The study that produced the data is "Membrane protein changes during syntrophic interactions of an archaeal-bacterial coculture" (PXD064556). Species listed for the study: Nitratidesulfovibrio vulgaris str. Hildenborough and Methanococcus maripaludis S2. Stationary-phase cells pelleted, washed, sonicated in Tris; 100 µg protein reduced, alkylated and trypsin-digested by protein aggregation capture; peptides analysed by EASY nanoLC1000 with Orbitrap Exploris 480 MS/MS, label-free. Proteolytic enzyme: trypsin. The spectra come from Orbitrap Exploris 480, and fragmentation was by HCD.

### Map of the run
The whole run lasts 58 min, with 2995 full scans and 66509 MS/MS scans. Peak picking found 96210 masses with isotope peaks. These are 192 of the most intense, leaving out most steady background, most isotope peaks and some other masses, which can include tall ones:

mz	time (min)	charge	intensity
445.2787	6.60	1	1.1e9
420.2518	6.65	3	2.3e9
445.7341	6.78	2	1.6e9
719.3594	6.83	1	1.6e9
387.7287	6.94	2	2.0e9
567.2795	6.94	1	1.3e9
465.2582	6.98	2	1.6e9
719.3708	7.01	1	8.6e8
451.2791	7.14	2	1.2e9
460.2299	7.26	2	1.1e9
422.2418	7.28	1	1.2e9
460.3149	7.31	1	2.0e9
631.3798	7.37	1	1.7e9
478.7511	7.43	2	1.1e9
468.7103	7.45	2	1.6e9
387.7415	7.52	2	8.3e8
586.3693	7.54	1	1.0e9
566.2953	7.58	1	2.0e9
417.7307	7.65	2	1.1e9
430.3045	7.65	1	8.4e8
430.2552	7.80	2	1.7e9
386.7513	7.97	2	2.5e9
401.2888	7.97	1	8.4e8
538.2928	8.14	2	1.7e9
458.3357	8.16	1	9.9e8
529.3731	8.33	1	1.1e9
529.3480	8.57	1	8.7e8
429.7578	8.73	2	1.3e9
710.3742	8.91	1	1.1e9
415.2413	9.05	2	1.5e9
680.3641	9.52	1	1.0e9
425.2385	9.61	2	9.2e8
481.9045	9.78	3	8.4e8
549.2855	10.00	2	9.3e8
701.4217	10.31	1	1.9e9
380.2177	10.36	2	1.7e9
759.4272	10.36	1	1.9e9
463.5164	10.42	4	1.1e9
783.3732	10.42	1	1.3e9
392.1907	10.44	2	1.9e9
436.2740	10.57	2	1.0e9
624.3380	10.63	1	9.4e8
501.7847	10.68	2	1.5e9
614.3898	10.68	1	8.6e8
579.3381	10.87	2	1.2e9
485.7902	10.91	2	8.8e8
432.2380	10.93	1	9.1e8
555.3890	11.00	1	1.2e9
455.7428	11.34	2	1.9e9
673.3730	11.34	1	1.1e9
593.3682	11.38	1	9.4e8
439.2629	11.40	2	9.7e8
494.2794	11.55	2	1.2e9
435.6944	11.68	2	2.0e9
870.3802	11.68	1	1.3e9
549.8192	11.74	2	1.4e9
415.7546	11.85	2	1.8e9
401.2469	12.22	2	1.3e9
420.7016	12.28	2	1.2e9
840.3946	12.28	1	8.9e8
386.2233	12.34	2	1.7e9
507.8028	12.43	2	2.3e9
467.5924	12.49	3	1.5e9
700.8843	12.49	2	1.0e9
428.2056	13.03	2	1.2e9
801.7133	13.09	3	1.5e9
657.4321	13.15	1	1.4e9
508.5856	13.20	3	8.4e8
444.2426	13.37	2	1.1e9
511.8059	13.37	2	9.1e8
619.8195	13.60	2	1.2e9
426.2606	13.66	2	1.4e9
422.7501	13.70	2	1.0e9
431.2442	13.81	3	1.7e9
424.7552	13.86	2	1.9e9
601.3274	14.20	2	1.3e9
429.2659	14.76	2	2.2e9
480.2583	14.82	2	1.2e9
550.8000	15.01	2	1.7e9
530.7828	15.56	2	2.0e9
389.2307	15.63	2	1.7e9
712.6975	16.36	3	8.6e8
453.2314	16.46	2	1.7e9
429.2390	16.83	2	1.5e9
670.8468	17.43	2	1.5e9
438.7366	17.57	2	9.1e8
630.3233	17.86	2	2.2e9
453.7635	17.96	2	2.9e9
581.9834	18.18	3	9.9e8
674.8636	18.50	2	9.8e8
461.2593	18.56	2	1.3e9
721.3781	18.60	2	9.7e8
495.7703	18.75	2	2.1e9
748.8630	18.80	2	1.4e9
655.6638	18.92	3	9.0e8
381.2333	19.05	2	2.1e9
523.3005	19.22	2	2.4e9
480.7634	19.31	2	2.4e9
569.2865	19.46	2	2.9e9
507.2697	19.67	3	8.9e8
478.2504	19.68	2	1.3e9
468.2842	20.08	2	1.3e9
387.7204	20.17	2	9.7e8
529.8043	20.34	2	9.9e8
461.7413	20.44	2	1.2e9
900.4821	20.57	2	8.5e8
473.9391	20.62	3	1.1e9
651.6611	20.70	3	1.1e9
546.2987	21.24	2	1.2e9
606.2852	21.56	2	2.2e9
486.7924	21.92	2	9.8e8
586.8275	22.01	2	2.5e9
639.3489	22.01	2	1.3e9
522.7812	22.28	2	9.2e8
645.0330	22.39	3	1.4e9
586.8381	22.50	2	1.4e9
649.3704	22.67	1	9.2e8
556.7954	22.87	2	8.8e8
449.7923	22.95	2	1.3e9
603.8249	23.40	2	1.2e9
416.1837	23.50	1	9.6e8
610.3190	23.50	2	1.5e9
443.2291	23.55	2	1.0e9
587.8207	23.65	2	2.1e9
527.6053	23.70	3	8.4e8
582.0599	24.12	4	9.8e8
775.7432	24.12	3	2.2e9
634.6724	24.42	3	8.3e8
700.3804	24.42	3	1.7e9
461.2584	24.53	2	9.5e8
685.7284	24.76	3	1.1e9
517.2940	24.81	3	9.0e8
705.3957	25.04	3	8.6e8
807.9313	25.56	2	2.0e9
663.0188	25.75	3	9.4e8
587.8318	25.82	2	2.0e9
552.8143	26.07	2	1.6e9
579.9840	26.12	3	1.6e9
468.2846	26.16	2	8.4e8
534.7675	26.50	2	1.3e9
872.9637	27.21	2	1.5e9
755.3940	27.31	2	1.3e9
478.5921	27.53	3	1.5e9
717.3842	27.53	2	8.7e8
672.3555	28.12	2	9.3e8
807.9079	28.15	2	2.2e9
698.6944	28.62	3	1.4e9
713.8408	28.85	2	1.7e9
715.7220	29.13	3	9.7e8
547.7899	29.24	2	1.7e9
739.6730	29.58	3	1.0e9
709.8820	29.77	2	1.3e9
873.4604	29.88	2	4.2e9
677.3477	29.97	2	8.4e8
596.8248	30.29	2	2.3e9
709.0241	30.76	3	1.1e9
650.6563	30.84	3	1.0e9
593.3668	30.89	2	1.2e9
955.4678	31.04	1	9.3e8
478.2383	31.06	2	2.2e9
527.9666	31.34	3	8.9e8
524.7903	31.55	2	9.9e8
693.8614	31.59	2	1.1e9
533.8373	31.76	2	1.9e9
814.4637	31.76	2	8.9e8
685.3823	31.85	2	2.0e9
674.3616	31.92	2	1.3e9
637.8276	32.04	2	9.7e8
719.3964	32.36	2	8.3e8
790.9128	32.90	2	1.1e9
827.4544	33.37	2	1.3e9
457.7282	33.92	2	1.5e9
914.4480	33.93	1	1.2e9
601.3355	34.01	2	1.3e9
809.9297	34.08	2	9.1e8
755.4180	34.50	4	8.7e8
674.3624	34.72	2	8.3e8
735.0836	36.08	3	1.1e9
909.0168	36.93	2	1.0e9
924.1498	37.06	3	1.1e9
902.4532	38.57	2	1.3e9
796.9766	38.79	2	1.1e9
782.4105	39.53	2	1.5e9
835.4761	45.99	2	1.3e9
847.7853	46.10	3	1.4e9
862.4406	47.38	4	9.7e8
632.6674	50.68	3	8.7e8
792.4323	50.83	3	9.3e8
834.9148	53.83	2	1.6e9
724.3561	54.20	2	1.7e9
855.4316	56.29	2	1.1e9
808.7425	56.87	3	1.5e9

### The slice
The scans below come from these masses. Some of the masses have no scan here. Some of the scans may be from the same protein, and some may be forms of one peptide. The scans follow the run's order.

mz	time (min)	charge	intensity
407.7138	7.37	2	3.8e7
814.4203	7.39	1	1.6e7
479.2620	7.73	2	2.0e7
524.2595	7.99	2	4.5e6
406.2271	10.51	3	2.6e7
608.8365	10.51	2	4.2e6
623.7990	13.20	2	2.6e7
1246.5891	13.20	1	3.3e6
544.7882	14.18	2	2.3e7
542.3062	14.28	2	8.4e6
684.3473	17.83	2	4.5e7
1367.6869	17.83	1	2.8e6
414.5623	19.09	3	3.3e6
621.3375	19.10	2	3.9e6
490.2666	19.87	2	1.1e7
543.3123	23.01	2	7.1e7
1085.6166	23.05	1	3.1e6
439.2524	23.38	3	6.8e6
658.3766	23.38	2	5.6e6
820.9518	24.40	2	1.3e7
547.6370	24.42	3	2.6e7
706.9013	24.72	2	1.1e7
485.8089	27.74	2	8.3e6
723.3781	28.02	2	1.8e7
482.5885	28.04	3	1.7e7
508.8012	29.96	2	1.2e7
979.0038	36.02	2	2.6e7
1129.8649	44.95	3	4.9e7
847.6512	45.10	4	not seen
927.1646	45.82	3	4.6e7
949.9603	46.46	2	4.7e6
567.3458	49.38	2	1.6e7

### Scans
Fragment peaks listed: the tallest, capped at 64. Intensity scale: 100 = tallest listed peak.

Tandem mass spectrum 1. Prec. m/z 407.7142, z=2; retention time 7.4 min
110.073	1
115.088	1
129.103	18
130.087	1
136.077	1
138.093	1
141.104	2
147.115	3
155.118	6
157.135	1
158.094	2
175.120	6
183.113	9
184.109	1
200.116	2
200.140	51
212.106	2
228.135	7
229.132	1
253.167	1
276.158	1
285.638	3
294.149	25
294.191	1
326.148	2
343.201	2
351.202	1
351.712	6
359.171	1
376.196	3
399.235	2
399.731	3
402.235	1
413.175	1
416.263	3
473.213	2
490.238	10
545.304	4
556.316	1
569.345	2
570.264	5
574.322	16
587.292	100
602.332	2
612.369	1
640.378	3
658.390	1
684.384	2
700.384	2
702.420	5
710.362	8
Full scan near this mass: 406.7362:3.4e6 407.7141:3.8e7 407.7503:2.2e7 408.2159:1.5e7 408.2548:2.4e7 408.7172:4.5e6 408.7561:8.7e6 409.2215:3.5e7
Interpreted peaks: 175.120 (y1) | 376.196 (y3) | 490.238 (y4) | 587.292 (y5) | 294.149 (y5^2+) | 228.135 (b2) | 158.094 (y1-NH3) | 359.171 (y3-NH3) | 473.213 (y4-NH3) | 570.264 (y5-NH3) | 285.638 (y5-NH3^2+) | 200.140 (a2) | 184.109 (int. PN-CO) | 212.106 (int. PN) | 326.148 (int. PNN)
Peptide candidates:
* NLPNNSR, near certain
From: Nitrate reductase, gamma subunit, putative (DVU_1290, Q72CJ3, Nitratidesulfovibrio vulgaris)

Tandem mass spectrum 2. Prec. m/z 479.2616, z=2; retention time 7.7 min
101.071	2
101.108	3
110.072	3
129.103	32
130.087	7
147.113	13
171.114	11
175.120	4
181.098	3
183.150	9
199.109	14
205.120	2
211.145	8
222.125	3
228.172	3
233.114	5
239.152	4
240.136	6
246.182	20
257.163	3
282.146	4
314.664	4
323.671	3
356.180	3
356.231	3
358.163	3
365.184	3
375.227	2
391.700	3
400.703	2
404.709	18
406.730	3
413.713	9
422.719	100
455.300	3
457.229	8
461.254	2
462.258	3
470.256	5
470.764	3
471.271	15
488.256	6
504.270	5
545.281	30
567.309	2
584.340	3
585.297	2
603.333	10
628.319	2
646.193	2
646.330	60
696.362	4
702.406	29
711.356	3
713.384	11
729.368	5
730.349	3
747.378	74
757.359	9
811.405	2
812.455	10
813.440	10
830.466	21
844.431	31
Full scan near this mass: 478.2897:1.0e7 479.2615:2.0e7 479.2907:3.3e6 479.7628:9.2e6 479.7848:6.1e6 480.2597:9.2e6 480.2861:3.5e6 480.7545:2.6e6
Interpreted peaks: 175.120 (y1) | 488.256 (y4) | 545.281 (y5) | 646.330 (y6) | 323.671 (y6^2+) | 747.378 (y7) | 844.431 (y8) | 422.719 (y8^2+) | 211.145 (b2) | 628.319 (y6-H2O) | 314.664 (y6-H2O^2+) | 729.368 (y7-H2O) | 730.349 (y7-NH3) | 365.184 (y7-H2O^2+) | 413.713 (y8-H2O^2+) | 183.150 (a2) | 171.114 (int. PT-CO) | 181.098 (int. PT-H2O) | 199.109 (int. PT) | 101.071 (immonium Q)
Peptide candidates:
* IPTTGGQQR, near certain
From: Nitrate reductase, gamma subunit, putative (DVU_1290, Q72CJ3, Nitratidesulfovibrio vulgaris)
Likely also present: KQVVEEVK, 2+, precursor 479.78. Ions: 147.113 (y1) | 246.182 (y2) | 257.163 (b2) | 356.231 (b3) | 375.227 (y3) | 455.300 (b4) | 504.270 (y4) | 584.340 (b5) | 603.333 (y5) | 702.406 (y6) | 713.384 (b6) | 812.455 (b7) | 830.466 (y7)

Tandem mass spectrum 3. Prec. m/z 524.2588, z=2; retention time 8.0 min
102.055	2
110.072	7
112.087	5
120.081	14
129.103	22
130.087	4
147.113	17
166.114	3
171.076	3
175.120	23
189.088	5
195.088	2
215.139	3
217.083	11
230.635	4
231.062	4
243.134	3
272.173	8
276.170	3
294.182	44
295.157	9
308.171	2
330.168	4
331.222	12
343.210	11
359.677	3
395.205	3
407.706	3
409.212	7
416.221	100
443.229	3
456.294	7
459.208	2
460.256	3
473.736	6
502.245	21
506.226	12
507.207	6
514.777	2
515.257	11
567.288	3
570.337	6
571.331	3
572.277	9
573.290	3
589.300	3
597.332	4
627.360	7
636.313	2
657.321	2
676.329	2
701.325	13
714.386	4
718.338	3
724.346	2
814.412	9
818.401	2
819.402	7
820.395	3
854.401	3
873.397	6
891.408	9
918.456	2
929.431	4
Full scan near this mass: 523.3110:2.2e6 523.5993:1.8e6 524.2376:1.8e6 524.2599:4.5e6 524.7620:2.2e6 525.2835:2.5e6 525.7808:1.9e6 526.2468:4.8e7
Interpreted peaks: 175.120 (y1) | 331.222 (y2) | 460.256 (y3) | 589.300 (y4) | 295.157 (y4^2+) | 718.338 (y5) | 359.677 (y5^2+) | 416.221 (y6^2+) | 473.736 (y7^2+) | 217.083 (b2) | 330.168 (b3) | 459.208 (b4) | 873.397 (b7) | 443.229 (y3-NH3) | 572.277 (y4-NH3) | 701.325 (y5-NH3) | 814.412 (y6-NH3) | 407.706 (y6-NH3^2+) | 929.431 (y7-NH3) | 189.088 (a2) | 515.257 (precursor-H2O^2+) | 215.139 (int. LE-CO) | 243.134 (int. LE) | 102.055 (immonium E) | 112.087 (immonium R-NH3)
Peptide candidates:
* TDLEEERR, near certain
From: UvrD/REP helicase (Dvul_2483, A0A0H3ACI7, Nitratidesulfovibrio vulgaris)
Likely also present: VAHTSASSNSGNLAPR, 3+, precursor 523.60. Ions: 272.173 (y2) | 308.171 (b3) | 343.210 (y3) | 456.294 (y4) | 567.288 (b6) | 570.337 (y5) | 627.360 (y6) | 714.386 (y7)

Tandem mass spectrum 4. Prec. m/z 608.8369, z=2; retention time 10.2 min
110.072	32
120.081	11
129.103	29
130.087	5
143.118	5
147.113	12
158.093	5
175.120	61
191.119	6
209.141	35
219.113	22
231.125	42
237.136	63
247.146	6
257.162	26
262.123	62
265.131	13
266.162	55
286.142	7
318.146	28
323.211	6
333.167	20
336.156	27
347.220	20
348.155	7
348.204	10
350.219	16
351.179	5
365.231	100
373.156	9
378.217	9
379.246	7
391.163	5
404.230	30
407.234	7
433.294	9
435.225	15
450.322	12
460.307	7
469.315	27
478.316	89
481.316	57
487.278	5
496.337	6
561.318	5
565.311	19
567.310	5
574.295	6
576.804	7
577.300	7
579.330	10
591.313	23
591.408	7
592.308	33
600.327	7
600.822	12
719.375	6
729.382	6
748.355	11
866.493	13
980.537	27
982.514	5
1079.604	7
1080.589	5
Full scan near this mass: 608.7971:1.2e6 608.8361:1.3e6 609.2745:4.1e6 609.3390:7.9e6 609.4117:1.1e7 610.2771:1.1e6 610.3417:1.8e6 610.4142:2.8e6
Interpreted peaks: 147.113 (y1) | 469.315 (y4) | 866.493 (y7) | 980.537 (y8) | 1079.604 (y9) | 237.136 (b2) | 351.179 (b3) | 748.355 (b6) | 129.103 (y1-H2O) | 130.087 (y1-NH3) | 333.167 (b3-H2O) | 209.141 (a2) | 600.327 (precursor-NH3^2+) | 323.211 (int. PPK) | 110.072 (immonium H)
Peptide candidates:
* HVNPWNPPKK, near certain
From: Nitrate reductase, gamma subunit, putative (DVU_1290, Q72CJ3, Nitratidesulfovibrio vulgaris)

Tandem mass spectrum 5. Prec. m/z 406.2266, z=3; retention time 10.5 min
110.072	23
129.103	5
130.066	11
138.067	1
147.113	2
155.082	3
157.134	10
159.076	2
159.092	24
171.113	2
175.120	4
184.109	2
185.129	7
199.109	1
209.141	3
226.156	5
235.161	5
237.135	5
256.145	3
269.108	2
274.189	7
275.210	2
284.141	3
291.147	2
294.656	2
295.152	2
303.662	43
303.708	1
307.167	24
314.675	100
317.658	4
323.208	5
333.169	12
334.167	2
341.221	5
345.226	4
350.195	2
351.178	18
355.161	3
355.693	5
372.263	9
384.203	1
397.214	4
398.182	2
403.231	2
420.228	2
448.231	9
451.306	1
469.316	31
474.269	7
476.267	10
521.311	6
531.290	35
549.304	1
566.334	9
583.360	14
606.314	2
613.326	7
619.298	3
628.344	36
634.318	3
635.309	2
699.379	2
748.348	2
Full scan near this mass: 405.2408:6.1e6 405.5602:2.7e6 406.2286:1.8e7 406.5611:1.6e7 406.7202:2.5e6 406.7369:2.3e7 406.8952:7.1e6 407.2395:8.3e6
Same neutral mass as scan 4, in a different charge state and at about the same time. Shared peaks include scan 4's b2, b3, b6, y1 and y4.
Interpreted peaks: 147.113 (y1) | 275.210 (y2) | 372.263 (y3) | 469.316 (y4) | 235.161 (y4^2+) | 583.360 (y5) | 237.135 (b2) | 351.178 (b3) | 448.231 (b4) | 634.318 (b5) | 317.658 (b5^2+) | 748.348 (b6) | 129.103 (y1-H2O) | 451.306 (y4-H2O) | 566.334 (y5-NH3) | 333.169 (b3-H2O) | 209.141 (a2) | 606.314 (a5) | 323.208 (int. PPK) | 398.182 (int. NPW) | 110.072 (immonium H) | 159.092 (immonium W)
Peptide candidates:
* HVNPWNPPKK, near certain
From: Nitrate reductase, gamma subunit, putative (DVU_1290, Q72CJ3, Nitratidesulfovibrio vulgaris)

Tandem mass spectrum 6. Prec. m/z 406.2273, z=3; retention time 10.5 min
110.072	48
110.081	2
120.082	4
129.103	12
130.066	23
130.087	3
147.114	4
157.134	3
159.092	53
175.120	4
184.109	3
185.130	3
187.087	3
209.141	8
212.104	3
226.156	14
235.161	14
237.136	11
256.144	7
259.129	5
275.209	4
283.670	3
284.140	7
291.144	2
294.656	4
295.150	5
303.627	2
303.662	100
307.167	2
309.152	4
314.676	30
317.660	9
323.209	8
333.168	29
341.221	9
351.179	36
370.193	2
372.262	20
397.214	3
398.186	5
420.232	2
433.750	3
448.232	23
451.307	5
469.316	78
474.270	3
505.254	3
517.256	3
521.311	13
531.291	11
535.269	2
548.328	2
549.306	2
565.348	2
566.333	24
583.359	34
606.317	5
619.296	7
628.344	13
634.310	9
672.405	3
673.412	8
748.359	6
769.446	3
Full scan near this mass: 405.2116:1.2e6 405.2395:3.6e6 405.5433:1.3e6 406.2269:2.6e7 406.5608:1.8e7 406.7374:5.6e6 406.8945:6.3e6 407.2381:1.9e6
The same neutral mass as scan 4, in a different charge state and at about the same time. Shared peaks include that scan's b2, b3, b6, y1 and y4.
Interpreted peaks: 147.114 (y1) | 275.209 (y2) | 372.262 (y3) | 469.316 (y4) | 235.161 (y4^2+) | 583.359 (y5) | 769.446 (y6) | 433.750 (y7^2+) | 237.136 (b2) | 351.179 (b3) | 448.232 (b4) | 634.310 (b5) | 317.660 (b5^2+) | 748.359 (b6) | 129.103 (y1-H2O) | 130.087 (y1-NH3) | 451.307 (y4-H2O) | 566.333 (y5-NH3) | 283.670 (y5-NH3^2+) | 333.168 (b3-H2O) | 209.141 (a2) | 606.317 (a5) | 184.109 (int. NP-CO) | 212.104 (int. NP) | 226.156 (int. PK) | 256.144 (int. PW-CO) | 284.140 (int. PW) | 323.209 (int. PPK) | 398.186 (int. NPW) | 110.072 (immonium H) | 159.092 (immonium W)
Peptide candidates:
* HVNPWNPPKK, near certain
From: Nitrate reductase, gamma subunit, putative (DVU_1290, Q72CJ3, Nitratidesulfovibrio vulgaris)

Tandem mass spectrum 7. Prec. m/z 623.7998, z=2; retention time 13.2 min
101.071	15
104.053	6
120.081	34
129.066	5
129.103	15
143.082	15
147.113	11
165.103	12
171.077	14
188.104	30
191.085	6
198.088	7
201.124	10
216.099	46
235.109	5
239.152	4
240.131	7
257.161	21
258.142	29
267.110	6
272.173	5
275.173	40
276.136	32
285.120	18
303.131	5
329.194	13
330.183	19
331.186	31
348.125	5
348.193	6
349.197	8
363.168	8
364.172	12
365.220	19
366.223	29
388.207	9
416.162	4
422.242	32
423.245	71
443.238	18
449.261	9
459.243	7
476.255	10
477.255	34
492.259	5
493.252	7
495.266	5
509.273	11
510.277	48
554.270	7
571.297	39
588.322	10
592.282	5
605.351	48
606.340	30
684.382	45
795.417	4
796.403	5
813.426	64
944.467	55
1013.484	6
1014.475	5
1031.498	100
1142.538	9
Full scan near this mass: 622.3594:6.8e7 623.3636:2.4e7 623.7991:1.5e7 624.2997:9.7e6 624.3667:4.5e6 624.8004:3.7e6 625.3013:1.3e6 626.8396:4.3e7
Interpreted peaks: 272.173 (y2) | 329.194 (y3) | 443.238 (y4) | 571.297 (y5) | 684.382 (y6) | 813.426 (y7) | 944.467 (y8) | 1031.498 (y9) | 216.099 (b2) | 303.131 (b3) | 554.270 (y5-NH3) | 795.417 (y7-H2O) | 796.403 (y7-NH3) | 1013.484 (y9-H2O) | 1014.475 (y9-NH3) | 198.088 (b2-H2O) | 285.120 (b3-H2O) | 416.162 (b4-H2O) | 188.104 (a2) | 348.125 (int. SME) | 101.071 (immonium Q) | 104.053 (immonium M)
Peptide candidates:
* NTSMEIQNGPR, near certain
From: Nitrate reductase, gamma subunit, putative (DVU_1290, Q72CJ3, Nitratidesulfovibrio vulgaris)

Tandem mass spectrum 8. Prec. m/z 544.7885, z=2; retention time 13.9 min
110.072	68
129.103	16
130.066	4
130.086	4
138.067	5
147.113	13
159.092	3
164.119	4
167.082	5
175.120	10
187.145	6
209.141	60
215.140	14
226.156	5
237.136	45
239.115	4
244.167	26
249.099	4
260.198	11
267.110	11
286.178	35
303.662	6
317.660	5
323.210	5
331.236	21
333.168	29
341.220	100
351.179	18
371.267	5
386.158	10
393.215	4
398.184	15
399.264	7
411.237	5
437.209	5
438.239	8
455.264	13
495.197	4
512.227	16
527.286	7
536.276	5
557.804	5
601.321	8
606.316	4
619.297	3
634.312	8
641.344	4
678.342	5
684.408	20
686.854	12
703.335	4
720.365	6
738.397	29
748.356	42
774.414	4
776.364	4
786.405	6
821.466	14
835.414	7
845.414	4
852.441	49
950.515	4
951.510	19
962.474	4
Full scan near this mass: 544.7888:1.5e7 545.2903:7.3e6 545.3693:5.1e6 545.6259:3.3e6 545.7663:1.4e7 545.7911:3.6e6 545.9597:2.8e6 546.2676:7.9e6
Against scan 5, this peptide measures about 128.10 Da lighter. Shared peaks include that scan's b2, b3, b5, b5^2+, b6 and y1. Shifted by that mass: scan 5's y3 to 244.167 (y2 here), y4 to 341.220 (y3 here), y5 to 455.264 (y4 here).
Interpreted peaks: 147.113 (y1) | 244.167 (y2) | 341.220 (y3) | 455.264 (y4) | 641.344 (y5) | 738.397 (y6) | 852.441 (y7) | 951.510 (y8) | 237.136 (b2) | 351.179 (b3) | 634.312 (b5) | 317.660 (b5^2+) | 748.356 (b6) | 845.414 (b7) | 129.103 (y1-H2O) | 130.086 (y1-NH3) | 226.156 (y2-H2O) | 323.210 (y3-H2O) | 438.239 (y4-NH3) | 835.414 (y7-NH3) | 333.168 (b3-H2O) | 209.141 (a2) | 606.316 (a5) | 720.365 (a6) | 536.276 (precursor-NH3^2+) | 398.184 (int. NPW) | 512.227 (int. NPWN) | 110.072 (immonium H) | 159.092 (immonium W)
Peptide candidates:
* HVNPWNPPK, near certain
From: Nitrate reductase, gamma subunit, putative (DVU_1290, Q72CJ3, Nitratidesulfovibrio vulgaris)

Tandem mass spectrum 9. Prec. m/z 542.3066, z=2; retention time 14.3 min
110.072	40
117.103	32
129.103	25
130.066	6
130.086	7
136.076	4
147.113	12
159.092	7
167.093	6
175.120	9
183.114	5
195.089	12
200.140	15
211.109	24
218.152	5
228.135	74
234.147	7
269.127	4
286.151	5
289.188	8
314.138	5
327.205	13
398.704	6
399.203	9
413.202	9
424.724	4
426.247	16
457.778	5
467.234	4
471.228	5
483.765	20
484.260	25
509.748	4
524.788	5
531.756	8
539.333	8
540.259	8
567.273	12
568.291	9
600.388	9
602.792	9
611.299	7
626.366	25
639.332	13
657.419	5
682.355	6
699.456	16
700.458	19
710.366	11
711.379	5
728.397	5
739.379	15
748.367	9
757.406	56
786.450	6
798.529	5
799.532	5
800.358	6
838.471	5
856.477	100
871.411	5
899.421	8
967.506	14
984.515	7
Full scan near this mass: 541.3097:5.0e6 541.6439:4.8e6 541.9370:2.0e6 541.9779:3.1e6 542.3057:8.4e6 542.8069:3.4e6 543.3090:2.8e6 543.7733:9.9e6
Interpreted peaks: 147.113 (y1) | 218.152 (y2) | 289.188 (y3) | 426.247 (y4) | 539.333 (y5) | 626.366 (y6) | 757.406 (y7) | 856.477 (y8) | 228.135 (b2) | 327.205 (b3) | 129.103 (y1-H2O) | 130.086 (y1-NH3) | 838.471 (y8-H2O) | 967.506 (y9-NH3) | 483.765 (y9-H2O^2+) | 484.260 (y9-NH3^2+) | 211.109 (b2-NH3) | 424.724 (b8-H2O^2+) | 200.140 (a2) | 110.072 (immonium H)
Peptide candidates:
* VQVMSLHAAK, near certain
From: UvrD/REP helicase (Dvul_2483, A0A0H3ACI7, Nitratidesulfovibrio vulgaris)

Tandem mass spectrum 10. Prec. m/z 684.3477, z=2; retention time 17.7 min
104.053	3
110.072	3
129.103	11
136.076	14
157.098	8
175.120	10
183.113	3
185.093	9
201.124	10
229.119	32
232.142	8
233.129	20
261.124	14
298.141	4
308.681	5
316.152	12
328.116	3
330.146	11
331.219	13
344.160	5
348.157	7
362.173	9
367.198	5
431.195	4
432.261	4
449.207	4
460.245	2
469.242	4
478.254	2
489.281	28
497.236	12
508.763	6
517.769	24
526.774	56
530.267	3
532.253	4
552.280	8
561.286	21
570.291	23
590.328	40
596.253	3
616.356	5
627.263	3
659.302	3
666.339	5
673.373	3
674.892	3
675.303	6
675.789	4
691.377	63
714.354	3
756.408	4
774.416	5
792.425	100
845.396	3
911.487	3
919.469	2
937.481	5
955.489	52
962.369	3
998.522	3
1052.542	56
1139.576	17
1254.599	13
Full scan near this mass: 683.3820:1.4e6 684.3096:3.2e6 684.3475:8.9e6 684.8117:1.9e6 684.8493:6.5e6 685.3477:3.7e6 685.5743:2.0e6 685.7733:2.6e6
Interpreted peaks: 175.120 (y1) | 232.142 (y2) | 432.261 (y4) | 489.281 (y5) | 590.328 (y6) | 691.377 (y7) | 792.425 (y8) | 955.489 (y9) | 1052.542 (y10) | 526.774 (y10^2+) | 1139.576 (y11) | 570.291 (y11^2+) | 1254.599 (y12) | 229.119 (b2) | 316.152 (b3) | 774.416 (y8-H2O) | 937.481 (y9-H2O) | 469.242 (y9-H2O^2+) | 517.769 (y10-H2O^2+) | 561.286 (y11-H2O^2+) | 298.141 (b3-H2O) | 659.302 (b6-H2O) | 201.124 (a2) | 129.103 (int. VG-CO) | 157.098 (int. VG) | 185.093 (int. SP) | 233.129 (int. PY-CO) | 261.124 (int. PY) | 330.146 (int. SPY-H2O) | 344.160 (int. PYT-H2O) | 348.157 (int. SPY) | 362.173 (int. PYT) | 449.207 (int. SPYT) | 136.076 (immonium Y)
Peptide candidates:
* LDSPYTTTGTVGR, near certain
From: Nitrate reductase, gamma subunit, putative (DVU_1290, Q72CJ3, Nitratidesulfovibrio vulgaris)

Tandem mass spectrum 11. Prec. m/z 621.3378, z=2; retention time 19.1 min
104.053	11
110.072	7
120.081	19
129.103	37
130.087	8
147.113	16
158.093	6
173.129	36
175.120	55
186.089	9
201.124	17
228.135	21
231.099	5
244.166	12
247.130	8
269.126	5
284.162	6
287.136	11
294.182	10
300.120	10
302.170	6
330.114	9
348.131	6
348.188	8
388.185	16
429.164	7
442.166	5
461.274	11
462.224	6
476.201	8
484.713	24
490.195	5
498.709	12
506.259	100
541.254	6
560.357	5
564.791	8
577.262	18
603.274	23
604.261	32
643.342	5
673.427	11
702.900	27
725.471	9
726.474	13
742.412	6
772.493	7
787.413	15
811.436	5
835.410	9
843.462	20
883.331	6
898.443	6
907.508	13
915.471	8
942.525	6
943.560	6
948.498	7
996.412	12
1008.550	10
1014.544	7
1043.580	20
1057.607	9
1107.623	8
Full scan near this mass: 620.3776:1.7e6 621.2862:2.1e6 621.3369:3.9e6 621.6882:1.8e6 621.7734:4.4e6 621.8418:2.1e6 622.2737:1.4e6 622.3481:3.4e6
Interpreted peaks: 147.113 (y1) | 294.182 (y2) | 787.413 (y6) | 915.471 (y7) | 1014.544 (y8) | 564.791 (y9^2+) | 228.135 (b2) | 835.410 (b7) | 948.498 (b8) | 129.103 (y1-H2O) | 130.087 (y1-NH3) | 898.443 (y7-NH3) | 110.072 (immonium H) | 120.081 (immonium F)
Peptide candidates:
* INVQHENIFK, near certain
From: UPF0237 protein MMP0657 (MMP0657, Q6LZH1, Methanococcus maripaludis)

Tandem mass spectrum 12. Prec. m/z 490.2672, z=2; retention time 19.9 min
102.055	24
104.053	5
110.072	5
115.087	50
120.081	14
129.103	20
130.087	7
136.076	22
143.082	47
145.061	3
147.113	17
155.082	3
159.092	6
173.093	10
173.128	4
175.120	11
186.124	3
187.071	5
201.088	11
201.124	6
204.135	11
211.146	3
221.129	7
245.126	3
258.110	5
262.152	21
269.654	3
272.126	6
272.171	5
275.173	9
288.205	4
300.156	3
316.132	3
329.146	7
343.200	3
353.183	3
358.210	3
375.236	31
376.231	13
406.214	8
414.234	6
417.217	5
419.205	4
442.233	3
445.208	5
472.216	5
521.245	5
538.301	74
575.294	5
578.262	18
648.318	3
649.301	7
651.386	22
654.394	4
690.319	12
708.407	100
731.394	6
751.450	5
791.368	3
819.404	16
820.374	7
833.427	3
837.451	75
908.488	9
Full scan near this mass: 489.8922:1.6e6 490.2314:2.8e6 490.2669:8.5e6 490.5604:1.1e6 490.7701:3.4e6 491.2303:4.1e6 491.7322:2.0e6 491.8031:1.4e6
Interpreted peaks: 175.120 (y1) | 262.152 (y2) | 375.236 (y3) | 538.301 (y4) | 269.654 (y4^2+) | 651.386 (y5) | 708.407 (y6) | 837.451 (y7) | 908.488 (y8) | 143.082 (b2) | 272.126 (b3) | 329.146 (b4) | 442.233 (b5) | 245.126 (y2-NH3) | 358.210 (y3-NH3) | 115.087 (a2) | 414.234 (a5) | 173.093 (int. AE-CO) | 173.128 (int. LS-CO) | 187.071 (int. EG) | 201.088 (int. AE) | 201.124 (int. LS) | 258.110 (int. AEG) | 300.156 (int. EGL) | 102.055 (immonium E) | 136.076 (immonium Y)
Peptide candidates:
* AAEGLYLSR, near certain
From: UvrD/REP helicase (Dvul_2483, A0A0H3ACI7, Nitratidesulfovibrio vulgaris)
Likely also present: DGVRFDEAGDMAGK, 3+, precursor 489.89. Ions: 147.113 (y1) | 204.135 (y2) | 275.173 (y3) | 406.214 (y4) | 575.294 (b5) | 578.262 (y6) | 649.301 (y7) | 690.319 (b6)

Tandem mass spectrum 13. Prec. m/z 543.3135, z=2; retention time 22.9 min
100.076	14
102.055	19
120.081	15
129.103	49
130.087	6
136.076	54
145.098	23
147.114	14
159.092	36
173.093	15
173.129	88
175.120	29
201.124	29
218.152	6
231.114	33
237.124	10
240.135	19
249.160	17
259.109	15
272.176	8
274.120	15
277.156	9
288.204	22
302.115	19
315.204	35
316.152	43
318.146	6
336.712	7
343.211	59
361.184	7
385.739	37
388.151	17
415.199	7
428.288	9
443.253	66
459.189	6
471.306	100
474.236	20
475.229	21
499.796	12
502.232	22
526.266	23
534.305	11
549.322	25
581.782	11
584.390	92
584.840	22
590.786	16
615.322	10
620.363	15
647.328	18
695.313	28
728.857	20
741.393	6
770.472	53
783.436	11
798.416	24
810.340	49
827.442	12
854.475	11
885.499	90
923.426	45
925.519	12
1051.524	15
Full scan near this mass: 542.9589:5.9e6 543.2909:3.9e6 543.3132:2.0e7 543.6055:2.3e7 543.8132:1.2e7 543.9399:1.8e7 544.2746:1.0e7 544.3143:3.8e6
Interpreted peaks: 175.120 (y1) | 343.211 (y3) | 471.306 (y4) | 584.390 (y5) | 770.472 (y6) | 385.739 (y6^2+) | 885.499 (y7) | 443.253 (y7^2+) | 499.796 (y8^2+) | 201.124 (b2) | 316.152 (b3) | 502.232 (b4) | 615.322 (b5) | 173.129 (a2) | 474.236 (a4) | 534.305 (precursor-H2O^2+) | 274.120 (int. DW-CO) | 302.115 (int. DW) | 415.199 (int. LDW) | 159.092 (immonium W)
Peptide candidates:
* SLDWIKPAR, near certain
From: Nitrate reductase, gamma subunit, putative (DVU_1290, Q72CJ3, Nitratidesulfovibrio vulgaris)
Likely also present: ATYLEKIDGYNGER, 3+, precursor 543.60. Ions: 173.093 (b2) | 361.184 (y3) | 475.229 (y4) | 695.313 (y6) | 810.340 (y7) | 923.426 (y8) | 1051.524 (y9)

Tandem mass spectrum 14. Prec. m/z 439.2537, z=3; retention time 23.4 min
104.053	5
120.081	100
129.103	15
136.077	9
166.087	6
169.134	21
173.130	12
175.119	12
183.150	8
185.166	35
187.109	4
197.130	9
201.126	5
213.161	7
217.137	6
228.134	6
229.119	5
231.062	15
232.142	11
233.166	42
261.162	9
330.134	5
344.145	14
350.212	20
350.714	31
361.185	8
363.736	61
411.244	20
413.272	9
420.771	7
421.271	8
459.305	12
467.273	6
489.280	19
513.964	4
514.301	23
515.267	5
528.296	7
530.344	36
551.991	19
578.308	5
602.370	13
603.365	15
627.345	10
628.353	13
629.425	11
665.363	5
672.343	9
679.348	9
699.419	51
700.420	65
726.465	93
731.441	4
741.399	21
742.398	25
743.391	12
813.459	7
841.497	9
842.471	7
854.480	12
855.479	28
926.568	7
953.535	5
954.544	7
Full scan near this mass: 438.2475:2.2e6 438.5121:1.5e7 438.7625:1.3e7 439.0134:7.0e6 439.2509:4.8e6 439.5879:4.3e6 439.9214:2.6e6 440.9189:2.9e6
Interpreted peaks: 175.119 (y1) | 459.305 (y4) | 530.344 (y5) | 726.465 (y7) | 363.736 (y7^2+) | 413.272 (y8^2+) | 528.296 (y10^2+) | 261.162 (b2) | 233.166 (a2) | 228.134 (int. VAG) | 344.145 (int. LDD) | 120.081 (immonium F)
Peptide candidates:
* FLDDVPVAGVKR, near certain
From: UvrD/REP helicase (Dvul_2483, A0A0H3ACI7, Nitratidesulfovibrio vulgaris)

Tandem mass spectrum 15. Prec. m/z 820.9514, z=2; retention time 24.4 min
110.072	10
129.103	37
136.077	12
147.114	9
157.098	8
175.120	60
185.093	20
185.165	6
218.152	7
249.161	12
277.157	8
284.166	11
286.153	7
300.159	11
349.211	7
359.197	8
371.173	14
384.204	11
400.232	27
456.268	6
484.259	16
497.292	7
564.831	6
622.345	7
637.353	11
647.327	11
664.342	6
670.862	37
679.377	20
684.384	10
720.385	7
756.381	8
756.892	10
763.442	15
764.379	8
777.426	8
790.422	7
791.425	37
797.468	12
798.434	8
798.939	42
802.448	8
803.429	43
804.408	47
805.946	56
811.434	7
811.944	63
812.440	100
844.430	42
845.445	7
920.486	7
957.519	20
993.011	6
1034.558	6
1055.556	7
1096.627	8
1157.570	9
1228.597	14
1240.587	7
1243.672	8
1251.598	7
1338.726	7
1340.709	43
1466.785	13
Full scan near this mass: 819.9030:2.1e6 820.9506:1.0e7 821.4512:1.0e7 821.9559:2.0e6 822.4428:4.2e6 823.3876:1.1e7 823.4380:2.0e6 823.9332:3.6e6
Interpreted peaks: 175.120 (y1) | 844.430 (y8) | 957.519 (y9) | 679.377 (y12^2+) | 777.426 (y14^2+) | 185.093 (b2) | 284.166 (b3) | 684.384 (b6) | 797.468 (b7) | 1096.627 (b10) | 1338.726 (b13) | 1466.785 (b14) | 286.153 (y2-NH3) | 1243.672 (y11-NH3) | 622.345 (y11-NH3^2+) | 1340.709 (y12-NH3) | 670.862 (y12-NH3^2+) | 720.385 (y13-NH3^2+) | 157.098 (a2) | 811.944 (precursor-H2O^2+) | 812.440 (precursor-NH3^2+) | 300.159 (int. PTT)
Peptide candidates:
* SPVPFRIPTTGGQQR, near certain
From: Nitrate reductase, gamma subunit, putative (DVU_1290, Q72CJ3, Nitratidesulfovibrio vulgaris)

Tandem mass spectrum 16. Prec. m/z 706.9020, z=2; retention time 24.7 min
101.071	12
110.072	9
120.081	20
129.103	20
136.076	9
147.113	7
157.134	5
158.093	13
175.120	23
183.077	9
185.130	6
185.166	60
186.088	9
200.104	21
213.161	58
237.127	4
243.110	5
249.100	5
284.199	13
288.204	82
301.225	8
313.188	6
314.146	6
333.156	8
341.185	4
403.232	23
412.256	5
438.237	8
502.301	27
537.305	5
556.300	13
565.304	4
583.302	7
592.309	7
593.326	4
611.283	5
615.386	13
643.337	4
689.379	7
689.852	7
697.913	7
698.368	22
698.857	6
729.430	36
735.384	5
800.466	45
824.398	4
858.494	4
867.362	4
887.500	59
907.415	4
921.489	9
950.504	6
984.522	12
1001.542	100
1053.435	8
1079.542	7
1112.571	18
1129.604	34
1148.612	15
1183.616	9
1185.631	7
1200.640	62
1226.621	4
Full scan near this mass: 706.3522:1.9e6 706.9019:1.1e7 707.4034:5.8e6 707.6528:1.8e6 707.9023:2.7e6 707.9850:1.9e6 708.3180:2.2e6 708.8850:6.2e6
Interpreted peaks: 175.120 (y1) | 288.204 (y2) | 403.232 (y3) | 502.301 (y4) | 615.386 (y5) | 729.430 (y6) | 800.466 (y7) | 887.500 (y8) | 1001.542 (y9) | 1129.604 (y10) | 565.304 (y10^2+) | 1200.640 (y11) | 213.161 (b2) | 284.199 (b3) | 412.256 (b4) | 158.093 (y1-NH3) | 984.522 (y9-NH3) | 1112.571 (y10-NH3) | 556.300 (y10-H2O^2+) | 1183.616 (y11-NH3) | 592.309 (y11-NH3^2+) | 185.166 (a2) | 157.134 (int. LA-CO) | 185.130 (int. LA) | 186.088 (int. AN) | 200.104 (int. AQ) | 243.110 (int. QN) | 313.188 (int. LAQ) | 314.146 (int. AQN) | 101.071 (immonium Q)
Peptide candidates:
* VLAQNSANIVDIR, near certain
From: UPF0237 protein MMP0657 (MMP0657, Q6LZH1, Methanococcus maripaludis)

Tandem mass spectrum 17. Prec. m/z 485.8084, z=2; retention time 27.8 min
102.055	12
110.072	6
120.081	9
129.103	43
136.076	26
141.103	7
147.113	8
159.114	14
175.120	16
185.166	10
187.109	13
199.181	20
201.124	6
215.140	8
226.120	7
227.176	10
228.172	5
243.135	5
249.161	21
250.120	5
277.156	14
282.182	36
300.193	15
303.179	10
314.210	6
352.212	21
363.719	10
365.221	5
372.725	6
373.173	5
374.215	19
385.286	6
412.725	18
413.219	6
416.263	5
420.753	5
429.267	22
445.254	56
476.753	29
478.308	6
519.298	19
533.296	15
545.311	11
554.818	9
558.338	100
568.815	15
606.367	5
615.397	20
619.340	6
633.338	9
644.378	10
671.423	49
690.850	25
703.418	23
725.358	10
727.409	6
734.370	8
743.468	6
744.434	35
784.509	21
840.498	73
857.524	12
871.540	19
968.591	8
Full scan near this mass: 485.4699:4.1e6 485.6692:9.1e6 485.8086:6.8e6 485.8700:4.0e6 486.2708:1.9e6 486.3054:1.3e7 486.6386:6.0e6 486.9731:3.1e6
Interpreted peaks: 175.120 (y1) | 303.179 (y3) | 374.215 (y4) | 445.254 (y5) | 558.338 (y6) | 671.423 (y7) | 784.509 (y8) | 871.540 (y9) | 187.109 (b2) | 300.193 (b3) | 282.182 (b3-H2O) | 159.114 (a2) | 314.210 (int. SLI)
Peptide candidates:
* VSLILAAAGR, near certain
From: UvrD/REP helicase (Dvul_2483, A0A0H3ACI7, Nitratidesulfovibrio vulgaris)
Likely also present: IYLVKPVVEIGAR, 3+, precursor 486.30. Ions: 277.156 (b2) | 416.263 (y4) | 644.378 (y6) | 840.498 (y8) | 968.591 (y9)

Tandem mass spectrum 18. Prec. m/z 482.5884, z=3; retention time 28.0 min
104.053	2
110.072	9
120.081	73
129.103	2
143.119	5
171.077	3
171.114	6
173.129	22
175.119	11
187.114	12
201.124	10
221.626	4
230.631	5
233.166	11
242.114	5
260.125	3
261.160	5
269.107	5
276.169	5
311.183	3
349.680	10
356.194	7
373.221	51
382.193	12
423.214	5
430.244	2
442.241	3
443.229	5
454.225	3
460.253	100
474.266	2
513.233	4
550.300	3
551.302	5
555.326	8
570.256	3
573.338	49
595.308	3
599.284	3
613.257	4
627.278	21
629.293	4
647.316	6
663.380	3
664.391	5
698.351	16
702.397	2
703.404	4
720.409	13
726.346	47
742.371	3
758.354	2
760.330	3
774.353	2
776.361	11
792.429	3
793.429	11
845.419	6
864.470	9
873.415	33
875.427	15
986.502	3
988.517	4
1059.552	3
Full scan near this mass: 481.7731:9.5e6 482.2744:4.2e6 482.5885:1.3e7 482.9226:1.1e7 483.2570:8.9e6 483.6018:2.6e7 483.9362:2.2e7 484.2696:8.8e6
Interpreted peaks: 175.119 (y1) | 276.169 (y2) | 373.221 (y3) | 187.114 (y3^2+) | 460.253 (y4) | 230.631 (y4^2+) | 573.338 (y5) | 720.409 (y6) | 382.193 (b3) | 513.233 (b4) | 570.256 (b5) | 627.278 (b6) | 726.346 (b7) | 873.415 (b8) | 986.502 (b9) | 356.194 (y3-NH3) | 442.241 (y4-H2O) | 443.229 (y4-NH3) | 221.626 (y4-H2O^2+) | 555.326 (y5-H2O) | 702.397 (y6-H2O) | 430.244 (y8-NH3^2+) | 599.284 (a6) | 698.351 (a7) | 845.419 (a8) | 173.129 (int. LS-CO) | 201.124 (int. LS) | 233.166 (int. FL-CO) | 261.160 (int. FL) | 269.107 (int. MH) | 104.053 (immonium M) | 110.072 (immonium H) | 120.081 (immonium F)
Peptide candidates:
* LMHMGGVFLSPTR, near certain
From: Nitrate reductase, gamma subunit, putative (DVU_1290, Q72CJ3, Nitratidesulfovibrio vulgaris)

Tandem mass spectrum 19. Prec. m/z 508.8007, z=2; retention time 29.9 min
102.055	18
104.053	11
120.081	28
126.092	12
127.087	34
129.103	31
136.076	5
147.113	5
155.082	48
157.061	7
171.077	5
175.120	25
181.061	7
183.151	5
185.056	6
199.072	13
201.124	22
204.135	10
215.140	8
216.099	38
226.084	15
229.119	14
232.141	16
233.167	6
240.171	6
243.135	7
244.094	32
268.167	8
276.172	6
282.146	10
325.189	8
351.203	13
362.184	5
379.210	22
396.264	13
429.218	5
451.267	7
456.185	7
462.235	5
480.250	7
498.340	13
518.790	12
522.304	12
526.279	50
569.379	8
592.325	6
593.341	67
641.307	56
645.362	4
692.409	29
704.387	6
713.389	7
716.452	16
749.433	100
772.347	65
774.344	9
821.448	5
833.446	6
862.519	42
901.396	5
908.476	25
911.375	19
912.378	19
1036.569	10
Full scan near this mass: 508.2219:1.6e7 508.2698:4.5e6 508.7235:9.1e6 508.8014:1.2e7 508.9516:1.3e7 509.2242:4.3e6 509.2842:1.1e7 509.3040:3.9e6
Interpreted peaks: 175.120 (y1) | 451.267 (y3) | 522.304 (y4) | 593.341 (y5) | 692.409 (y6) | 749.433 (y7) | 862.519 (y8) | 155.082 (b2) | 268.167 (b3) | 325.189 (b4) | 127.087 (a2) | 240.171 (a3) | 136.076 (immonium Y)
Peptide candidates:
* GPLGVAAYLR, near certain
From: UvrD/REP helicase (Dvul_2483, A0A0H3ACI7, Nitratidesulfovibrio vulgaris)
Likely also present: VEIFKSEVIEFGK, 3+, precursor 508.95. Ions: 147.113 (y1) | 204.135 (y2) | 229.119 (b2) | 351.203 (y3) | 480.250 (y4) | 821.448 (y7) | 833.446 (b7) | 908.476 (y8) | 1036.569 (y9)

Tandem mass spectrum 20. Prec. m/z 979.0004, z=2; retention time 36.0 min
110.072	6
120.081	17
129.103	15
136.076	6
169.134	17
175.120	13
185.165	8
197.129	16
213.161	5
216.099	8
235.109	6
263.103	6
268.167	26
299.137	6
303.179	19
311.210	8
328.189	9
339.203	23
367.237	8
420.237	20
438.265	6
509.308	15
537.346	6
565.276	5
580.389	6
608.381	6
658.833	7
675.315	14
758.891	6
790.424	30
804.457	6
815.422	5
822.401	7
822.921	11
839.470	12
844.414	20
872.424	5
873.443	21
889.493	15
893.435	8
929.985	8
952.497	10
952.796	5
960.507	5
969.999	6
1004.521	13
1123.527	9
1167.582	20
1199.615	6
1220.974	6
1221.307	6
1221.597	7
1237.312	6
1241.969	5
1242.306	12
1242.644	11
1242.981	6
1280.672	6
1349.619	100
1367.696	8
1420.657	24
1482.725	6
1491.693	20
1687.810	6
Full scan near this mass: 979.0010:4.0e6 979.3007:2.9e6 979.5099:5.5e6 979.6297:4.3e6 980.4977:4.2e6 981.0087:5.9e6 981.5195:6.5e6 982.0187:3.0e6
Interpreted peaks: 175.120 (y1) | 303.179 (y2) | 675.315 (y5) | 822.401 (y6) | 893.435 (y7) | 1123.527 (y9) | 1349.619 (y11) | 1420.657 (y12) | 1491.693 (y13) | 1687.810 (y15) | 844.414 (y15^2+) | 367.237 (b4) | 537.346 (b6) | 608.381 (b7) | 580.389 (a7) | 969.999 (precursor-H2O^2+) | 268.167 (int. PVA) | 339.203 (int. PVAA) | 120.081 (immonium F)
Peptide candidates:
* LGVPVAAPETEAFWADQR, near certain
From: UvrD/REP helicase (Dvul_2483, A0A0H3ACI7, Nitratidesulfovibrio vulgaris)
Likely also present: VIDFNSLYDVPKNFER, 2+, precursor 978.50. Ions: 213.161 (b2) | 328.189 (b3) | 565.276 (y4) | 790.424 (y6) | 889.493 (y7) | 1004.521 (y8) | 1167.582 (y9) | 1280.672 (y10) | 1367.696 (y11)

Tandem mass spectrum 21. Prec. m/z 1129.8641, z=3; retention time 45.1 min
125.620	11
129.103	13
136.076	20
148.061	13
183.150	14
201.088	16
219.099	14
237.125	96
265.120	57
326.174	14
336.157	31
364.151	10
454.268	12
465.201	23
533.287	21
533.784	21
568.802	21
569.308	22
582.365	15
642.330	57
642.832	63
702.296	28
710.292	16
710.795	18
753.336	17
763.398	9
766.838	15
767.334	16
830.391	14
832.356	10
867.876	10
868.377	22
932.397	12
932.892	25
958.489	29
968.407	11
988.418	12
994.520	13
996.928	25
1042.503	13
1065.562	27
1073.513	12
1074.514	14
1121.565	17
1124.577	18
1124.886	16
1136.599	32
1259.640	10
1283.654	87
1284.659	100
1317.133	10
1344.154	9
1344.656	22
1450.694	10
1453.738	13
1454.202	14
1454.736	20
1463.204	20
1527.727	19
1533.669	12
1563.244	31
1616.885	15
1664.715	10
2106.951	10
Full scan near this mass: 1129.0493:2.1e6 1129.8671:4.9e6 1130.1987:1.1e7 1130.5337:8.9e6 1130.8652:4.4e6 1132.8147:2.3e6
Interpreted peaks: 148.061 (y1) | 219.099 (y2) | 702.296 (y7) | 830.391 (y8) | 958.489 (y9) | 1073.513 (y10) | 1283.654 (y12) | 642.330 (y12^2+) | 265.120 (b2) | 336.157 (b3) | 465.201 (b4) | 710.292 (b11^2+) | 766.838 (b12^2+) | 832.356 (b13^2+) | 867.876 (b14^2+) | 932.397 (b15^2+) | 201.088 (y2-H2O) | 237.125 (a2) | 326.174 (int. PLD) | 364.151 (int. YAE) | 454.268 (int. PLDK) | 582.365 (int. PLDKK) | 136.076 (immonium Y) | 642.832 (y12^2+ iso1) | 710.795 (b11^2+ iso1) | 767.334 (b12^2+ iso1) | 932.892 (b15^2+ iso1) | 1074.514 (y10 iso1) | 1284.659 (y12 iso1)
Peptide candidates:
* TYAEYEDEFRDLMAEAGLPLDKKPDEAAAE, near certain
From: Nitrate reductase, gamma subunit, putative (DVU_1290, Q72CJ3, Nitratidesulfovibrio vulgaris)

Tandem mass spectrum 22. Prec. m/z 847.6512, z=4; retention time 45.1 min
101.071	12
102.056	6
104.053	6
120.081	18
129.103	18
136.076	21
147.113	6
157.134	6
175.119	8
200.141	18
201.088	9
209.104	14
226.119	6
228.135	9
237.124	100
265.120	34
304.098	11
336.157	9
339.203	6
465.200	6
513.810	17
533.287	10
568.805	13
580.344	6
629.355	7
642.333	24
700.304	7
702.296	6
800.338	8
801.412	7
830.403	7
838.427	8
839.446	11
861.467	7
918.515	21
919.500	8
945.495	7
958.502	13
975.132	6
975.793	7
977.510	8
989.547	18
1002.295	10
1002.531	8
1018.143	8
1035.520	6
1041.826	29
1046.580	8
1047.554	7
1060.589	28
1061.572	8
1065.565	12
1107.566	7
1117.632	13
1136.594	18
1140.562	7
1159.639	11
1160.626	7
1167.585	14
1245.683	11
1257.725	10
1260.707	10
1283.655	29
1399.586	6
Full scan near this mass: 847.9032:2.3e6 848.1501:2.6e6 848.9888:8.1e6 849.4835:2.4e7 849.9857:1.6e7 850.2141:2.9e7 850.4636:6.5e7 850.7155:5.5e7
Same neutral mass as scan 21, at another charge and at about the same time. The peaks in common include scan 21's b2, b3, b4, y7, y12 and y12^2+.
Interpreted peaks: 702.296 (y7) | 1283.655 (y12) | 642.333 (y12^2+) | 975.132 (y26^3+) | 1018.143 (y27^3+) | 1041.826 (y28^3+) | 265.120 (b2) | 336.157 (b3) | 465.200 (b4) | 201.088 (y2-H2O) | 237.124 (a2) | 339.203 (int. AGLP) | 102.056 (immonium E) | 104.053 (immonium M) | 120.081 (immonium F) | 136.076 (immonium Y)
Peptide candidates:
* TYAEYEDEFRDLMAEAGLPLDKKPDEAAAE, toss-up
From: Nitrate reductase, gamma subunit, putative (DVU_1290, Q72CJ3, Nitratidesulfovibrio vulgaris), if the peptide is right

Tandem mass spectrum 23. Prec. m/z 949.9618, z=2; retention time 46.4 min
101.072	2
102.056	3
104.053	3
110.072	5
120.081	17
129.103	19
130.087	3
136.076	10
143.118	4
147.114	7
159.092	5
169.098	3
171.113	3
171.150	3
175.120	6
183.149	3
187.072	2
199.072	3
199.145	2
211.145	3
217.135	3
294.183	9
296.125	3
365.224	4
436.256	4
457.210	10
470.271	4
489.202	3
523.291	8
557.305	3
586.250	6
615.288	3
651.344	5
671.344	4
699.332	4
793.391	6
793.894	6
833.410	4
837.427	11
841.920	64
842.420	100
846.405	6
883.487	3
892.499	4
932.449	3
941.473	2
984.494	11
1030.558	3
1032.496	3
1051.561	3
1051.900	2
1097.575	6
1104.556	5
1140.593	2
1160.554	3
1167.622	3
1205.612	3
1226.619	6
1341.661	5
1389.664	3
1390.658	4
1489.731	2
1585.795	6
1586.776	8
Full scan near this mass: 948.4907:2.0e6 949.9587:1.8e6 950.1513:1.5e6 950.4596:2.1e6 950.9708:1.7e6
Interpreted peaks: 147.114 (y1) | 294.183 (y2) | 365.224 (y3) | 436.256 (y4) | 523.291 (y5) | 651.344 (y6) | 837.427 (y7) | 984.494 (y8) | 1097.575 (y9) | 1226.619 (y10) | 1341.661 (y11) | 1585.795 (y13) | 793.391 (y13^2+) | 841.920 (y14^2+) | 129.103 (y1-H2O) | 130.087 (y1-NH3) | 833.410 (y14-NH3^2+) | 199.072 (b2-H2O) | 296.125 (b3-H2O) | 102.056 (a1) | 457.210 (int. PPFD) | 489.202 (int. PFDE) | 586.250 (int. PPFDE) | 101.072 (immonium Q) | 120.081 (immonium F) | 159.092 (immonium W) | 793.894 (y13^2+ iso1) | 842.420 (y14^2+ iso1)
Peptide candidates:
* ESPPFDELFWQSAAFK, near certain
From: UvrD/REP helicase (Dvul_2483, A0A0H3ACI7, Nitratidesulfovibrio vulgaris)

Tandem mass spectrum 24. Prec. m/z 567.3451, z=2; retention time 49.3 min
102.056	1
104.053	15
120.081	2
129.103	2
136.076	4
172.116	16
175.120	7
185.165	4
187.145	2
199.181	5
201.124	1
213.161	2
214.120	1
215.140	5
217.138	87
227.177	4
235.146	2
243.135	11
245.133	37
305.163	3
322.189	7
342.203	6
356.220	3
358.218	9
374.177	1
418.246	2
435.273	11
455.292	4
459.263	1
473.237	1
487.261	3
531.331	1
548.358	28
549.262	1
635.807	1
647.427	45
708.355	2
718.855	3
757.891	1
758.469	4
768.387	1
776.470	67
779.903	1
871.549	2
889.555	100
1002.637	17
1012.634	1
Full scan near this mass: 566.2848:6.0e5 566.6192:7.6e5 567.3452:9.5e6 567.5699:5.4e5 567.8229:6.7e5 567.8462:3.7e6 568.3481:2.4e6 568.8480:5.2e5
Interpreted peaks: 175.120 (y1) | 322.189 (y2) | 435.273 (y3) | 548.358 (y4) | 647.427 (y5) | 776.470 (y6) | 889.555 (y7) | 1002.637 (y8) | 245.133 (b2) | 358.218 (b3) | 487.261 (b4) | 305.163 (y2-NH3) | 418.246 (y3-NH3) | 531.331 (y4-NH3) | 871.549 (y7-H2O) | 217.138 (a2) | 459.263 (a4) | 185.165 (int. VL-CO) | 199.181 (int. LL-CO) | 213.161 (int. VL) | 215.140 (int. LE-CO) | 227.177 (int. LL) | 243.135 (int. LE) | 342.203 (int. LEV) | 356.220 (int. LLE) | 455.292 (int. LLEV) | 102.056 (immonium E) | 104.053 (immonium M) | 120.081 (immonium F)
Peptide candidates:
* MLLEVLLFR, near certain
From: Nitrate reductase, gamma subunit, putative (DVU_1290, Q72CJ3, Nitratidesulfovibrio vulgaris)

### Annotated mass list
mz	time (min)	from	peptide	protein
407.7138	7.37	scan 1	NLPNNSR	Nitrate reductase, gamma subunit, putative (Q72CJ3)
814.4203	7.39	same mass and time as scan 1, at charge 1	NLPNNSR	Nitrate reductase, gamma subunit, putative (Q72CJ3)
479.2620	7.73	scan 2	IPTTGGQQR	Nitrate reductase, gamma subunit, putative (Q72CJ3)
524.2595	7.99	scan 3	TDLEEERR	UvrD/REP helicase (A0A0H3ACI7)
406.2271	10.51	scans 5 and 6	HVNPWNPPKK	Nitrate reductase, gamma subunit, putative (Q72CJ3)
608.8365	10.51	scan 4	HVNPWNPPKK	Nitrate reductase, gamma subunit, putative (Q72CJ3)
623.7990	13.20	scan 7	NTSMEIQNGPR	Nitrate reductase, gamma subunit, putative (Q72CJ3)
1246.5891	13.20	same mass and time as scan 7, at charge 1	NTSMEIQNGPR	Nitrate reductase, gamma subunit, putative (Q72CJ3)
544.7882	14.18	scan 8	HVNPWNPPK	Nitrate reductase, gamma subunit, putative (Q72CJ3)
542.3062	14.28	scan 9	VQVMSLHAAK	UvrD/REP helicase (A0A0H3ACI7)
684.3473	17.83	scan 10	LDSPYTTTGTVGR	Nitrate reductase, gamma subunit, putative (Q72CJ3)
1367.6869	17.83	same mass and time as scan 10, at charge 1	LDSPYTTTGTVGR	Nitrate reductase, gamma subunit, putative (Q72CJ3)
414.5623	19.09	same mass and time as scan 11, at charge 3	INVQHENIFK	MMP0657
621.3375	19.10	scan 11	INVQHENIFK	MMP0657
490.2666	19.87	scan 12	AAEGLYLSR	UvrD/REP helicase (A0A0H3ACI7)
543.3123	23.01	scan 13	SLDWIKPAR	Nitrate reductase, gamma subunit, putative (Q72CJ3)
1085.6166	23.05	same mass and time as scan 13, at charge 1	SLDWIKPAR	Nitrate reductase, gamma subunit, putative (Q72CJ3)
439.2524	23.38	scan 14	FLDDVPVAGVKR	UvrD/REP helicase (A0A0H3ACI7)
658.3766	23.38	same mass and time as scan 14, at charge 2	FLDDVPVAGVKR	UvrD/REP helicase (A0A0H3ACI7)
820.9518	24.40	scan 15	SPVPFRIPTTGGQQR	Nitrate reductase, gamma subunit, putative (Q72CJ3)
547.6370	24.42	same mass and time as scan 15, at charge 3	SPVPFRIPTTGGQQR	Nitrate reductase, gamma subunit, putative (Q72CJ3)
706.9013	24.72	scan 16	VLAQNSANIVDIR	MMP0657
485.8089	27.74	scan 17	VSLILAAAGR	UvrD/REP helicase (A0A0H3ACI7)
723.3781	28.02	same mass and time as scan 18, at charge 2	LMHMGGVFLSPTR	Nitrate reductase, gamma subunit, putative (Q72CJ3)
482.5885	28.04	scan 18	LMHMGGVFLSPTR	Nitrate reductase, gamma subunit, putative (Q72CJ3)
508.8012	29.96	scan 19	GPLGVAAYLR	UvrD/REP helicase (A0A0H3ACI7)
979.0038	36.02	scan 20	LGVPVAAPETEAFWADQR	UvrD/REP helicase (A0A0H3ACI7)
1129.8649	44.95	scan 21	TYAEYEDEFRDLMAEAGLPLDKKPDEAAAE	Nitrate reductase, gamma subunit, putative (Q72CJ3)
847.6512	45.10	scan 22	TYAEYEDEFRDLMAEAGLPLDKKPDEAAAE (uncertain)	Nitrate reductase, gamma subunit, putative (Q72CJ3), if the peptide is right
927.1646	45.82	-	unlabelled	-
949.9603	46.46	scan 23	ESPPFDELFWQSAAFK	UvrD/REP helicase (A0A0H3ACI7)
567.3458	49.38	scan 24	MLLEVLLFR	Nitrate reductase, gamma subunit, putative (Q72CJ3)

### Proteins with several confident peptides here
- Scans 1, 2, 4, 5, 6, 7, 8, 10, 13, 15, 18, 21 and 24: 11 peptides of Nitrate reductase, gamma subunit, putative (DVU_1290, Q72CJ3, Nitratidesulfovibrio vulgaris). These scans cover residues 53-98, 103-113, 270-289, 293-302 and 305-334 of its 334 residues. Scan 22 may belong here too.
- Scans 3, 9, 12, 14, 17, 19, 20 and 23: 8 peptides of UvrD/REP helicase (Dvul_2483, A0A0H3ACI7, Nitratidesulfovibrio vulgaris). These scans cover residues 895-922, 948-973, 1008-1017, 1053-1060, 1069-1077 and 1095-1106 of its 1127 residues.
- Scans 11 and 16: 2 peptides of UPF0237 protein MMP0657 (MMP0657, Q6LZH1, Methanococcus maripaludis). These scans cover residues 23-35 and 76-85 of its 90 residues.